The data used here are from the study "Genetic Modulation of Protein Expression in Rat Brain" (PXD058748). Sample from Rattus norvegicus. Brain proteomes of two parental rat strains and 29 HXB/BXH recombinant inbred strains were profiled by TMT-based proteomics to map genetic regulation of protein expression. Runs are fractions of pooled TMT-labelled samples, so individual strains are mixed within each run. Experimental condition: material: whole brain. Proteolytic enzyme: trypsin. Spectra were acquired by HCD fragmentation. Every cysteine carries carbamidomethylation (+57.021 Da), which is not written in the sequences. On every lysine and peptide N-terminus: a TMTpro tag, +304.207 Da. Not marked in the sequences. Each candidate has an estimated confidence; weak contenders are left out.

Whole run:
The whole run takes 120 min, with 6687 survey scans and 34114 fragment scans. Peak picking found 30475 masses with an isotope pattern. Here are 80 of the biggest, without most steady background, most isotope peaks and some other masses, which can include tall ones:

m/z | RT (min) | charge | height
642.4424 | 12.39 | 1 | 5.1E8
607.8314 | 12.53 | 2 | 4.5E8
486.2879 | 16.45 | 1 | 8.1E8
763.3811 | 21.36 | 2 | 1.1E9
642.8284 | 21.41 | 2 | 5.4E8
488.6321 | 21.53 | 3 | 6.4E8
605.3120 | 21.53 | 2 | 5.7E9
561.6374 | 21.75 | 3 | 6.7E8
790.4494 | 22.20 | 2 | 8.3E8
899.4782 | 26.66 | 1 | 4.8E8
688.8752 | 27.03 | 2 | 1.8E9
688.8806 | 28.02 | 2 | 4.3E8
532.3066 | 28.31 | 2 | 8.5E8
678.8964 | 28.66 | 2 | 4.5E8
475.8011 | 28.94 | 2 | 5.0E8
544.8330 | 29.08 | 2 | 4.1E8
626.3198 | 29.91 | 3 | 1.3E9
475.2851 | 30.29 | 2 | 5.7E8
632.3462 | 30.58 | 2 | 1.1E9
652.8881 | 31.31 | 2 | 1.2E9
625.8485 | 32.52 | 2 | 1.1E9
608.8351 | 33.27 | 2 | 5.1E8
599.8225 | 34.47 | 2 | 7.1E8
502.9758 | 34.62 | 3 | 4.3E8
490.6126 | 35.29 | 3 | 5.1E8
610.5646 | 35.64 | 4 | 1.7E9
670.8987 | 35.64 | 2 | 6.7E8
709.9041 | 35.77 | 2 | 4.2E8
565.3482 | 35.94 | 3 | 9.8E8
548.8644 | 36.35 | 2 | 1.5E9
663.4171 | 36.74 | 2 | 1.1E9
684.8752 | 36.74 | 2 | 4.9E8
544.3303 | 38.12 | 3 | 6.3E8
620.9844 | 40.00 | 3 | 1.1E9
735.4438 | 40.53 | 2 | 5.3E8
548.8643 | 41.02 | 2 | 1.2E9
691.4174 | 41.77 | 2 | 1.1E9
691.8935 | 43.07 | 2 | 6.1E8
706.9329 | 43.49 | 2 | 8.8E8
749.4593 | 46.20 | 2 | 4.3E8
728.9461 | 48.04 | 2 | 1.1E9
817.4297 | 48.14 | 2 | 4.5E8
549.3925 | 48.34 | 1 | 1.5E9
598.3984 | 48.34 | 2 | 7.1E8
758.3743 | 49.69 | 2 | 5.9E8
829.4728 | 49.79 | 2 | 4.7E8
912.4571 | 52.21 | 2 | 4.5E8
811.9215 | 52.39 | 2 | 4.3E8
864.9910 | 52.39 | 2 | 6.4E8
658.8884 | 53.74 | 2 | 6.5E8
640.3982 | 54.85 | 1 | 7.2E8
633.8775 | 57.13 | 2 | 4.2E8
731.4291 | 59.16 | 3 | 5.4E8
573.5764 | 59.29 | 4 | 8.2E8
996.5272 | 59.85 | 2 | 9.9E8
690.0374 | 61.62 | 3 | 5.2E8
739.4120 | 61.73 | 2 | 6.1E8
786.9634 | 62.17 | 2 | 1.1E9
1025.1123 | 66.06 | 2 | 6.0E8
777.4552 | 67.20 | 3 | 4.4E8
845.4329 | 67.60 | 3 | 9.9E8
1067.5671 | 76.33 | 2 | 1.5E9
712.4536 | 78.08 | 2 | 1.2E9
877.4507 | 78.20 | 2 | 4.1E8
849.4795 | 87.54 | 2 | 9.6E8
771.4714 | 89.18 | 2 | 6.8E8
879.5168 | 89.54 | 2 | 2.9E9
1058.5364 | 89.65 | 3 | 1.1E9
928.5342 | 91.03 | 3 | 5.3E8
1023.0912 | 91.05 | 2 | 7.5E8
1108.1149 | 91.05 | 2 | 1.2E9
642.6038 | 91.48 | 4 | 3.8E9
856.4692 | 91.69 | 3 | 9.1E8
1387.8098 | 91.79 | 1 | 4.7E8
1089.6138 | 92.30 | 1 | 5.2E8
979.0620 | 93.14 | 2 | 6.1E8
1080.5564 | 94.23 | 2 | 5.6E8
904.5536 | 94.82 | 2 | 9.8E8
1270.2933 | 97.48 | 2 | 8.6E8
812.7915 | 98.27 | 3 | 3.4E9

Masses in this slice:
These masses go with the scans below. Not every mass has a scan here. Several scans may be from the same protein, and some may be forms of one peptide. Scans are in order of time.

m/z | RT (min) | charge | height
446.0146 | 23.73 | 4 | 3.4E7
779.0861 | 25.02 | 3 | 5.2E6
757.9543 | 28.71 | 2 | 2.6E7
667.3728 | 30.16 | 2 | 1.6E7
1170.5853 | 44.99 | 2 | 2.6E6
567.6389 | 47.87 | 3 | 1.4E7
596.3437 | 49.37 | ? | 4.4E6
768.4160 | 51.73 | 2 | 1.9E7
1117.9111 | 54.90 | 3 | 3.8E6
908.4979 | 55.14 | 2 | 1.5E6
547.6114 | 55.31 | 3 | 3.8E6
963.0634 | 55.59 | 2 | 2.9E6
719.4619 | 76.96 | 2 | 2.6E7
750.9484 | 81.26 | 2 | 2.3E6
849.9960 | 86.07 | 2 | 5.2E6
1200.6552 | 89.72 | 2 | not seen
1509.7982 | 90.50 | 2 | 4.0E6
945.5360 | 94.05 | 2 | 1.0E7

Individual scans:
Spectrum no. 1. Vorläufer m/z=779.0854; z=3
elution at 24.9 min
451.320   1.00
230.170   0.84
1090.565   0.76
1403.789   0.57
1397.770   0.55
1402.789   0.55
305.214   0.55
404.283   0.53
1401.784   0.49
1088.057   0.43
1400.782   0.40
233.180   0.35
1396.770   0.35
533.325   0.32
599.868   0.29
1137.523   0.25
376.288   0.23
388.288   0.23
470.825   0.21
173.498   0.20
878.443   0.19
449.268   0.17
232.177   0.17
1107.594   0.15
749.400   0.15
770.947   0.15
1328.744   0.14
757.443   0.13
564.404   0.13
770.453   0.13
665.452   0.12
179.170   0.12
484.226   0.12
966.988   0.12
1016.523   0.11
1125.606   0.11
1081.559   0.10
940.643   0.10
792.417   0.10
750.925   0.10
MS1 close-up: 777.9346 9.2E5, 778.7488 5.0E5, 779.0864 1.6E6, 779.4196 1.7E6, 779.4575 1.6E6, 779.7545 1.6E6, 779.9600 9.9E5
Best hit: VESEESGDEEGKK (99%)
Source protein: Protein phosphatase 1 regulatory subunit 7 (Ppp1r7, Q5HZV9)
What each peak is:
y1	451.32
whole tag	305.21
b1	404.28
b2	533.33
y5(2+)	599.87
b8	1137.52
a1	376.29
y3(2+)	470.83
b5	878.44
b4	749.40
y3	940.64

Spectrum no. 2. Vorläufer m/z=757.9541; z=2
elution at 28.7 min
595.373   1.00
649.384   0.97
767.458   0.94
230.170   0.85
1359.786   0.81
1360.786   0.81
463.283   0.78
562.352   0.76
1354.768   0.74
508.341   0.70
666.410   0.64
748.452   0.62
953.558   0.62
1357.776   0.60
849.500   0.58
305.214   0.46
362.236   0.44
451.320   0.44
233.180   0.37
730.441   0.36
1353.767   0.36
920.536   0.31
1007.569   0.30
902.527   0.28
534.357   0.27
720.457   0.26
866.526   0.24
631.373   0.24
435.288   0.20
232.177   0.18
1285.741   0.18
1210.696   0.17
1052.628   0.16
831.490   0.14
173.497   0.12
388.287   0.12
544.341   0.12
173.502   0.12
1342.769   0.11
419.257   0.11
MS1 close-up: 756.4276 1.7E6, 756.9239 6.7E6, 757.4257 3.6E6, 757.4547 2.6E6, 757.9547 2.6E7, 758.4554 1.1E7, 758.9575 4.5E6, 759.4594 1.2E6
Best hit: GTVSVTASGK (99%)
Source protein: Plasminogen (Plg, A0ABK0LPF3)
What each peak is:
y3	595.37
b4	649.38
y5	767.46
b2	463.28
b3	562.35
y2	508.34
y4	666.41
b5	748.45
y7	953.56
b6	849.50
whole tag	305.21
b1	362.24
y1	451.32
b5-H2O	730.44
b7	920.54
b8	1007.57
b7-H2O	902.53
a3	534.36
a5	720.46
y6	866.53
b4-H2O	631.37
a2	435.29
y8	1052.63
b6-H2O	831.49
b3-H2O	544.34

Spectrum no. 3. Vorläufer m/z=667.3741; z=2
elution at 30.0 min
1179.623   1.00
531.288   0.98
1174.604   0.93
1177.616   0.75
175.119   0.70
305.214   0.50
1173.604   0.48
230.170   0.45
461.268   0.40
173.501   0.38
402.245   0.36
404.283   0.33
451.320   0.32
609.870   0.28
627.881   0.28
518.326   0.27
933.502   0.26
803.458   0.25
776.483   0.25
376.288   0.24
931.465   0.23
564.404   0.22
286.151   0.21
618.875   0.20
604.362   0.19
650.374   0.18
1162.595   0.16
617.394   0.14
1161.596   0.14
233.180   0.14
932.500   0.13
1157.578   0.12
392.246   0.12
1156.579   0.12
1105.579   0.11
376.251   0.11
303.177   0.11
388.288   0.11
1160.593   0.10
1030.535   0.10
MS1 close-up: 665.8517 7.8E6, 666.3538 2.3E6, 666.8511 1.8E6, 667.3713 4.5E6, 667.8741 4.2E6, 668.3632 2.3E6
Best hit: VNVADEVQR (99%)
Source protein: Beta-adducin (Add2, Q05764)
What each peak is:
y4	531.29
y1	175.12
whole tag	305.21
y3	402.25
b1	404.28
b2	518.33
b5	803.46
a1	376.29
y2-NH3	286.15
b3	617.39
b6	932.50
y2	303.18

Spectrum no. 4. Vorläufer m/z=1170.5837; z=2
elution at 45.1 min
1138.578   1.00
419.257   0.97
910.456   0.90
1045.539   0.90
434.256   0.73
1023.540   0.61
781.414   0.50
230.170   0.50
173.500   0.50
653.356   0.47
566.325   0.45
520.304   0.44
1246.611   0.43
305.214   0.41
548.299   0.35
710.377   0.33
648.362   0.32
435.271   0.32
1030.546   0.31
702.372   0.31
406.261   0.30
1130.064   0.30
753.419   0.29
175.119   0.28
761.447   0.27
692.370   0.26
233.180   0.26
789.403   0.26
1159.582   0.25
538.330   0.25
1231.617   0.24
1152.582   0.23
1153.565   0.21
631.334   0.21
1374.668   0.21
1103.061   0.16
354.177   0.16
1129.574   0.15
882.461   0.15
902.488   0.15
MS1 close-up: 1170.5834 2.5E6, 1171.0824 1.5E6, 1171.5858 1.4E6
Best hit: ENM[+15.9949]ASLQSNPQQQELFR (99%)
Source protein: Very long-chain specific acyl-CoA dehydrogenase, mitochondrial (Acadvl, P45953)
What each peak is:
parent-CH4SO(2+)	1138.58
y8	1045.54
b1	434.26
a2	520.30
y10	1246.61
whole tag	305.21
b2	548.30
y3	435.27
b7-CH4SO	1030.55
b4-CH4SO	702.37
a1	406.26
y1	175.12
y5	692.37
b5-CH4SO	789.40
y9	1159.58
b9-CH4SO	1231.62
b3-CH4SO	631.33
y11	1374.67
int(PQQ)	354.18
b6-CH4SO	902.49

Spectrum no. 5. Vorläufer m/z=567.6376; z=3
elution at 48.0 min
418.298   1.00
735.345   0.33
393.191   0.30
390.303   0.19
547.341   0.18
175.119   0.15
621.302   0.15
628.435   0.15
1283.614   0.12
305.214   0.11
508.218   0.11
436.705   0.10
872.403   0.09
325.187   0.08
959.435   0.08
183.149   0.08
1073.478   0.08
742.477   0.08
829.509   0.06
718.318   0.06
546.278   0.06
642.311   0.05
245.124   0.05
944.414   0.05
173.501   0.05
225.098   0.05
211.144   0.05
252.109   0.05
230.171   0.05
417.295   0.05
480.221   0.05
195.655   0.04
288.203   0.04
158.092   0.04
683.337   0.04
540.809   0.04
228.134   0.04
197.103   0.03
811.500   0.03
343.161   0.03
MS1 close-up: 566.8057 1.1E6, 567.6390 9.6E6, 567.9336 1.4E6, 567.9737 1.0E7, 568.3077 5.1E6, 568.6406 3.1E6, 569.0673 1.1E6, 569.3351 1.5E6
Best hit: IPLNSHNLDMSR (99%)
Source protein: Ermin (Ermn, Q5RJL0)
What each peak is:
b1	418.30
y6	735.35
y3	393.19
a1	390.30
y1	175.12
y5	621.30
b3	628.44
y11	1283.61
whole tag	305.21
y4	508.22
y7(2+)	436.71
y7	872.40
int(PLN)	325.19
y8	959.44
int(PL-CO)	183.15
y9	1073.48
b4	742.48
b5	829.51
y6-NH3	718.32
y11(2+)	642.31
y2-NH3	245.12
int(SH)	225.10
int(PL)	211.14
int(HN)	252.11
y8(2+)	480.22
y1-NH3	158.09
b7(2+)	540.81
int(LN)	228.13
int(SH-CO)	197.10
b5-H2O	811.50
int(NLD)	343.16

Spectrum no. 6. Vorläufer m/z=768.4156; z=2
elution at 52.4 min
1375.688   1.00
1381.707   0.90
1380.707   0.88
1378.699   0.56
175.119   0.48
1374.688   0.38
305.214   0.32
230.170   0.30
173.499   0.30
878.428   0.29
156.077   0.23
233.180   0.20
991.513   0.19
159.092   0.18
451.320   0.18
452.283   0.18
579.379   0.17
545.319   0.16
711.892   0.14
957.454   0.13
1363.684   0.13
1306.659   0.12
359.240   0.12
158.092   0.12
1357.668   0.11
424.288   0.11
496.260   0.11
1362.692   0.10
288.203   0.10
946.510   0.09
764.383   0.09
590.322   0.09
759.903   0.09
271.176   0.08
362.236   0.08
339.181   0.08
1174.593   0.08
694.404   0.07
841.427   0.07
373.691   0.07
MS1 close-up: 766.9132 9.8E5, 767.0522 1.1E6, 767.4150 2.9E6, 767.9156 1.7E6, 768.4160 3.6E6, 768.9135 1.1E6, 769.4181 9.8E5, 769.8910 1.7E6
Best hit: GNNSSNIWALR (99%)
Source protein: Beta-adducin (Add2, Q05764)
What each peak is:
y1	175.12
whole tag	305.21
b6	878.43
b7	991.51
immonium W	159.09
y4	545.32
y3	359.24
y1-NH3	158.09
y2	288.20
y8	946.51
b5	764.38
b3	590.32
parent-NH3(2+)	759.90
y2-NH3	271.18
b1	362.24
y10	1174.59

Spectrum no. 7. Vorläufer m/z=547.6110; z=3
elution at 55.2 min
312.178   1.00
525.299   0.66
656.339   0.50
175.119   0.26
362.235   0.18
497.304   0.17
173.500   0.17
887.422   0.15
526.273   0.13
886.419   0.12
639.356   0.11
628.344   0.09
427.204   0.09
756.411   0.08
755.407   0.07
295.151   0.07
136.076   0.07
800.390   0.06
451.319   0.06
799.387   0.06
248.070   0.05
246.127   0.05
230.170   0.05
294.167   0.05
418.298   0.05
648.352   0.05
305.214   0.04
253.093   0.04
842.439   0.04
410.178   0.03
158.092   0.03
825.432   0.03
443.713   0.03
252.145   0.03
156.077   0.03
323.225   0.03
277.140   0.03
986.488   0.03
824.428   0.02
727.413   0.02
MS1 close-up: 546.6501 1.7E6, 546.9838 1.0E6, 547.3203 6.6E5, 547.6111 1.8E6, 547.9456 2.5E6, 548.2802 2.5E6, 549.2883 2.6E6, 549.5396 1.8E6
Best hit: GYMVSCLVDHR (99%)
Source protein: Golgi apparatus protein 1 (Glg1, Q62638)
What each peak is:
y2	312.18
b2	525.30
b3	656.34
y1	175.12
b1	362.24
a2	497.30
y4	526.27
y7	886.42
y5	639.36
a3	628.34
y3	427.20
b4	755.41
y2-NH3	295.15
immonium Y	136.08
y6+i	800.39
y6	799.39
int(SC)	248.07
y2-H2O	294.17
whole tag	305.21
int(DH)	253.09
b5	842.44
y3-NH3	410.18
y1-NH3	158.09
y7(2+)	443.71
b5-H2O	824.43
a4	727.41

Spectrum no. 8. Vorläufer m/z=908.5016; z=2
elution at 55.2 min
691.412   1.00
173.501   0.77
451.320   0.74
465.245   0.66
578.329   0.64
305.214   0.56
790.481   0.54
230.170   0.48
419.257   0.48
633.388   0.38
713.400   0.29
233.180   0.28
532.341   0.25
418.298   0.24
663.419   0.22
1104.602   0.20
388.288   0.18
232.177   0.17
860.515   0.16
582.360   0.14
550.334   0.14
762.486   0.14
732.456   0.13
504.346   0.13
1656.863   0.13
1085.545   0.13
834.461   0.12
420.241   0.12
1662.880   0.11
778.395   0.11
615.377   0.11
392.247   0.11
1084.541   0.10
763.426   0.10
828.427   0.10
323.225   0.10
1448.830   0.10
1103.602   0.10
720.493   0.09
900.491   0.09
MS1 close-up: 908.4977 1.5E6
Best hit: NLTVQQDMMK (99%)
Source protein: Hydroxyacylglutathione hydrolase, mitochondrial (Hagh, A6HCX7)
What each peak is:
y1	451.32
whole tag	305.21
b1	419.26
b3	633.39
y3	713.40
b2	532.34
b5	860.52
y2	582.36
b4	732.46
a2	504.35
y6+i	1085.55
b3-H2O	615.38
y6	1084.54
y4	828.43
b7	1103.60

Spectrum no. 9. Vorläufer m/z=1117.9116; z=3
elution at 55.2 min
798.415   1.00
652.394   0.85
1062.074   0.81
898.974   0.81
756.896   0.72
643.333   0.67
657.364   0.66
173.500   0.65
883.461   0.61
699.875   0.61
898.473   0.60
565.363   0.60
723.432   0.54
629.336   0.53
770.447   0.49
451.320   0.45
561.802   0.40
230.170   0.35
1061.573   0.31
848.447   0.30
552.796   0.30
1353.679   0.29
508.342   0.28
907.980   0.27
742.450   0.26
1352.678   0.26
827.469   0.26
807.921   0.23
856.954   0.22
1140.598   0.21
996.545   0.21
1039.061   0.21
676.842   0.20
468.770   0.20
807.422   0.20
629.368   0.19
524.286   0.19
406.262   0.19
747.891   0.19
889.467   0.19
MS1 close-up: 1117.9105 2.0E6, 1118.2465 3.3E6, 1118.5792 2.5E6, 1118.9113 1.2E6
Best hit: TNHIGHTGYLNTVTVSPDGSLCASGGK (99%)
Source protein: Small ribosomal subunit protein RACK1 (Rack1, P63245)
What each peak is:
b12-H2O(2+)	798.42
y4	652.39
b14-NH3(2+)	898.97
b11(2+)	756.90
b9(2+)	643.33
b3	657.36
y6	883.46
b10(2+)	699.88
b14-H2O(2+)	898.47
y3	565.36
y5	723.43
b4	770.45
y1	451.32
b8(2+)	561.80
b13-NH3(2+)	848.45
b8-H2O(2+)	552.80
y11+i	1353.68
y2	508.34
a4	742.45
y11	1352.68
b5	827.47
b12(2+)+i	807.92
b13(2+)	856.95
y9	1140.60
y7	996.55
y11(2+)	676.84
b12(2+)	807.42
a3	629.37
b7-H2O(2+)	524.29
b1	406.26
b11-H2O(2+)	747.89

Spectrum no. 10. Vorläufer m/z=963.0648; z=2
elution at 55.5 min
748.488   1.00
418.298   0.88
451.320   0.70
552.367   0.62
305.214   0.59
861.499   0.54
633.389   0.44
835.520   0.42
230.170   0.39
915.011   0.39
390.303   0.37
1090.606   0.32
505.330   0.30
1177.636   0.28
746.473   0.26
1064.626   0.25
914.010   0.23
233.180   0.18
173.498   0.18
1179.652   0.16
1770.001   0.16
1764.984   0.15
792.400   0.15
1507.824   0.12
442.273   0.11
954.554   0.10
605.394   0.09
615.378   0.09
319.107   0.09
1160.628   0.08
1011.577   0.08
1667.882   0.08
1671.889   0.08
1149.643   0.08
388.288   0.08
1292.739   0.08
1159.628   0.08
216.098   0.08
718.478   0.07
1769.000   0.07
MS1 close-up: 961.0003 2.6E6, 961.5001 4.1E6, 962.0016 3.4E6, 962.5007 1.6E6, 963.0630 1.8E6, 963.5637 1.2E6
Best hit: ISQLDTQSPVTK (99%)
Source protein: Pyridine nucleotide-disulfide oxidoreductase domain-containing protein 2 (Pyroxd2, Q68FT3)
What each peak is:
y4	748.49
b1	418.30
y1	451.32
y2	552.37
whole tag	305.21
b5	861.50
b3	633.39
y5	835.52
a1	390.30
b7	1090.61
b2	505.33
b8	1177.64
b4	746.47
y7	1064.63
y8	1179.65
y11	1507.82
parent-NH3(2+)	954.55
a3	605.39
b3-H2O	615.38
b8-H2O+i	1160.63
a8	1149.64
y9	1292.74
b8-H2O	1159.63
int(SQ)	216.10
a4	718.48

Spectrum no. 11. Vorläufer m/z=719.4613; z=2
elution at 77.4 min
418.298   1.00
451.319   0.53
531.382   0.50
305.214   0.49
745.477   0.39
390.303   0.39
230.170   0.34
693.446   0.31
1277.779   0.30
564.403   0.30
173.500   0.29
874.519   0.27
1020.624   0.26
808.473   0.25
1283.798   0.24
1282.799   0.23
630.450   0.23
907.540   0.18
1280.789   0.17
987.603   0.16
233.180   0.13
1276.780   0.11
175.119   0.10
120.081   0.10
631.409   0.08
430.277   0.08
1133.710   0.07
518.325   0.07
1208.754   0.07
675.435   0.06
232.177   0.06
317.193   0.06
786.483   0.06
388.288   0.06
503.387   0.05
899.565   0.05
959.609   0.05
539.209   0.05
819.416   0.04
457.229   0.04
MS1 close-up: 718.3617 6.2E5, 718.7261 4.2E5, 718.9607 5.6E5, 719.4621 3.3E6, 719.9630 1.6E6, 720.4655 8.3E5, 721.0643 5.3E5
Best hit: IIVDELK (99%)
Source protein: Small ribosomal subunit protein RACK1 (Rack1, P63245)
What each peak is:
b1	418.30
y1	451.32
b2	531.38
whole tag	305.21
b4	745.48
a1	390.30
y3	693.45
y2	564.40
b5	874.52
y6	1020.62
y4	808.47
b3	630.45
y5	907.54
b6	987.60
y3-H2O	675.44
a2	503.39
a6	959.61
int(IVDE)	457.23

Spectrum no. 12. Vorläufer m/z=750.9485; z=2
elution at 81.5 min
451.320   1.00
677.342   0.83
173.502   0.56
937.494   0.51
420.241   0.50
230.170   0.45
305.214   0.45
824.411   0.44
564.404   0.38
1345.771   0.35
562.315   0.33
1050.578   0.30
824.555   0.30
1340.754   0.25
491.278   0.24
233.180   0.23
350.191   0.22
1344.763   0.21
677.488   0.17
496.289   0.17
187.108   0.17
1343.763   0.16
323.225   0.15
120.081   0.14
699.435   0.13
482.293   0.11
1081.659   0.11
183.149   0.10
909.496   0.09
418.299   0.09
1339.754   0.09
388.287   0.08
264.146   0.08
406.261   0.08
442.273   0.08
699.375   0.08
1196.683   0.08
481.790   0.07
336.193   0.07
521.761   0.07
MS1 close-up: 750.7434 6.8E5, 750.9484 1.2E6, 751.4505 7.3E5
Best hit: DAADFLLK (99%)
Source protein: Death-associated protein kinase 1 (Dapk1, A0A0G2K5V8)
What each peak is:
y1	451.32
b4	677.34
b6	937.49
b1	420.24
whole tag	305.21
b5	824.41
y2	564.40
b3	562.32
b7	1050.58
y4	824.56
b2	491.28
y3	677.49
immonium F	120.08
y7	1081.66
a6	909.50

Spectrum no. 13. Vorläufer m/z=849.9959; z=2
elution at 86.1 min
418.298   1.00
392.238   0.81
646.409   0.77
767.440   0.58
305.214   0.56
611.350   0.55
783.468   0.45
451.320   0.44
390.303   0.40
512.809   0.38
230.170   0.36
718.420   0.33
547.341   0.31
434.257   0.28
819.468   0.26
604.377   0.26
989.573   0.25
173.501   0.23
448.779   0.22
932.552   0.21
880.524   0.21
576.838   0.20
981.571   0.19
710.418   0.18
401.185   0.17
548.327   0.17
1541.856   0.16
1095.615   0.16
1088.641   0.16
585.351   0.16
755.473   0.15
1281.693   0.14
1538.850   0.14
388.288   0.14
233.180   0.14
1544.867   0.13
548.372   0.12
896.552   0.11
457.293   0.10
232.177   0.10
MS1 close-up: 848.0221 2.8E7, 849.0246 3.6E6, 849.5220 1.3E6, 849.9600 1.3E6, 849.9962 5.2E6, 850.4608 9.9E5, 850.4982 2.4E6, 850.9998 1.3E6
Best hit: LWNTLGVCK (99%)
Source protein: Small ribosomal subunit protein RACK1 (Rack1, P63245)
What each peak is:
b1	418.30
y4	767.44
whole tag	305.21
y2	611.35
y1	451.32
a1	390.30
b3	718.42
b4	819.47
b2	604.38
b6	989.57
b5	932.55
y5	880.52
y6	981.57
y3	710.42
y7	1095.62
b7	1088.64
y8	1281.69

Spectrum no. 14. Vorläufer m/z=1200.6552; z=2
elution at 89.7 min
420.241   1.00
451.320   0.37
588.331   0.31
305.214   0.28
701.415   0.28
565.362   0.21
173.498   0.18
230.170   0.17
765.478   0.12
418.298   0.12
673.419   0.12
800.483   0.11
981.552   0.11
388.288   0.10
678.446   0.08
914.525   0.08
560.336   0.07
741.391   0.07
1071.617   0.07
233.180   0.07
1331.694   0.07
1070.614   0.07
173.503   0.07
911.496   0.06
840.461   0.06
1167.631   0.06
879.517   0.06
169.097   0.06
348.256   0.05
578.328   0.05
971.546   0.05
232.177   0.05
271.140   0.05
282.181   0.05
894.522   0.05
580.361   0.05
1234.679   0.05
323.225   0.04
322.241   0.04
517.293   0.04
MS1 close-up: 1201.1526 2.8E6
Best hit: DPAIVNGVYWSESLNK (99%)
Source protein: Voltage-dependent calcium channel subunit alpha-2/delta-3 (Cacna2d3, Q8CFG5)
What each peak is:
b1	420.24
y1	451.32
b3	588.33
whole tag	305.21
b4	701.42
y2	565.36
y4	765.48
a4	673.42
b5	800.48
y6	981.55
y3	678.45
b6	914.53
a3	560.34
b8+i	1071.62
b8	1070.61
y7	1167.63
int(PA)	169.10
b7	971.55
int(VNG)	271.14
int(PAI)	282.18
y5	894.52
b2	517.29

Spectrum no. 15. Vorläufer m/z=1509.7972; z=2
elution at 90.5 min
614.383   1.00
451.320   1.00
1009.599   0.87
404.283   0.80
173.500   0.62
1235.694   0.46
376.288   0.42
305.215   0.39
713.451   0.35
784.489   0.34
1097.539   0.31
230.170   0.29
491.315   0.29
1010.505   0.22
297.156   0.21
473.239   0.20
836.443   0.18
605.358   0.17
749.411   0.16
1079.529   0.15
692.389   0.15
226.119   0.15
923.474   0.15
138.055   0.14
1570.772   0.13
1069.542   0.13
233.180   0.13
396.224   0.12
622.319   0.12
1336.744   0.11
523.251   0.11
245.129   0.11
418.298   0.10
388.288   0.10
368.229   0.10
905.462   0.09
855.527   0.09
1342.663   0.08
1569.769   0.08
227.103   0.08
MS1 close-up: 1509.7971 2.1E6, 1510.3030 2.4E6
Best hit: VSGGSGSSSSPFLDLTPEPGAAVYK (99%)
Source protein: PH and SEC7 domain-containing protein 1 (Psd, Q9ESQ7)
What each peak is:
y2	614.38
y1	451.32
y7	1009.60
b1	404.28
y9	1235.69
a1	376.29
whole tag	305.22
y3	713.45
y4	784.49
b10	1097.54
b2	491.32
b9	1010.51
int(PGAA)	297.16
int(PFLD)	473.24
b7	836.44
b4	605.36
b6	749.41
b10-H2O	1079.53
b5	692.39
int(PGA)	226.12
b8	923.47
b14+i	1570.77
a10	1069.54
int(PGAAV)	396.22
y10	1336.74
int(PEPGAA)	523.25
int(PF)	245.13
b8-H2O	905.46
y5	855.53
b14	1569.77
int(PE)	227.10

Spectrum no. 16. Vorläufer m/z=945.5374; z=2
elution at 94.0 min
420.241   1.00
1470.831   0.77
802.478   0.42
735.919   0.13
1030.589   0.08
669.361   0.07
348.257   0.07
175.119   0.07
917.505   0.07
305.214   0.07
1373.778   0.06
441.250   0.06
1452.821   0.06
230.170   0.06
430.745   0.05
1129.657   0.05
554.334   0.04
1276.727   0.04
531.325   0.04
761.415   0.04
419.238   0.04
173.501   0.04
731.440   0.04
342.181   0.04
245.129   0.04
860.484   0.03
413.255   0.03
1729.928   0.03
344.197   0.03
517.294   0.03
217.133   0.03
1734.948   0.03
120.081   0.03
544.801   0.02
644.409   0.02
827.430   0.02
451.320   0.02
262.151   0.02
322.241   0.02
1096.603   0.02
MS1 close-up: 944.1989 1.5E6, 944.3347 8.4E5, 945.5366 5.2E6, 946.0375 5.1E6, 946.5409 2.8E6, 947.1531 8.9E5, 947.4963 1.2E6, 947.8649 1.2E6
Best hit: DPPFVLDASLGVISR (99%)
Source protein: Phosphatidylinositol-3,5-bisphosphate 3-phosphatase MTMR2 (Mtmr2, A6JN73)
What each peak is:
b1	420.24
y14	1470.83
y8	802.48
y14(2+)	735.92
y10	1030.59
int(PPFVLD)	669.36
y1	175.12
y9	917.51
whole tag	305.21
y13	1373.78
int(PPFV)	441.25
y14-H2O	1452.82
y11	1129.66
int(PPFVL)	554.33
y12	1276.73
y5	531.33
b4	761.42
y7	731.44
int(PPF)	342.18
int(PF)	245.13
b5	860.48
int(PFV)	344.20
b2	517.29
int(PF-CO)	217.13
immonium F	120.08
y6	644.41
y2	262.15

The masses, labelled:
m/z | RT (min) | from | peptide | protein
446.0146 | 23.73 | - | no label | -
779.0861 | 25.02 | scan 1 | VESEESGDEEGKK | Ppp1r7
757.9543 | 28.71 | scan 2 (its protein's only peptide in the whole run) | GTVSVTASGK | Plg (rests on one peptide)
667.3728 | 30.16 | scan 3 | VNVADEVQR | Add2
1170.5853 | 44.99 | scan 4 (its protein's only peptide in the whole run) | ENM[+15.9949]ASLQSNPQQQELFR | Acadvl (rests on one peptide)
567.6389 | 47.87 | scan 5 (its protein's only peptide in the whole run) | IPLNSHNLDMSR | Ermn (rests on one peptide)
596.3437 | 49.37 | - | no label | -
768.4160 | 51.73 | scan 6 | GNNSSNIWALR | Add2
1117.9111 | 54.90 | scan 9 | TNHIGHTGYLNTVTVSPDGSLCASGGK | Rack1
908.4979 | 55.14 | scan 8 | NLTVQQDMMK | Hagh
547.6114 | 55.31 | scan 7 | GYMVSCLVDHR | Glg1
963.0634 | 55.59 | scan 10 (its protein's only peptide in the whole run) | ISQLDTQSPVTK | Pyroxd2 (rests on one peptide)
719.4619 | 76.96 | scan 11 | IIVDELK | Rack1
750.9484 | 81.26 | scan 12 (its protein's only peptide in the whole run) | DAADFLLK | Dapk1 (rests on one peptide)
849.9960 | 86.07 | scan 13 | LWNTLGVCK | Rack1
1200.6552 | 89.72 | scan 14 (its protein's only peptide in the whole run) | DPAIVNGVYWSESLNK | Cacna2d3 (rests on one peptide)
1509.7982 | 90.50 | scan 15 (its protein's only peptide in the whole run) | VSGGSGSSSSPFLDLTPEPGAAVYK | Psd (rests on one peptide)
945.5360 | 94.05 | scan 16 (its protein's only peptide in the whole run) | DPPFVLDASLGVISR | Mtmr2 (rests on one peptide)

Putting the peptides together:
- Scans 3 and 6: 2 peptides of Beta-adducin (Add2, Q05764). These scans cover residues 78-88 and 443-451 of its 725 residues.
- Scans 9, 11 and 13: 3 peptides of Small ribosomal subunit protein RACK1 (Rack1, P63245). These scans cover residues 131-139, 186-212 and 265-271 of its 317 residues.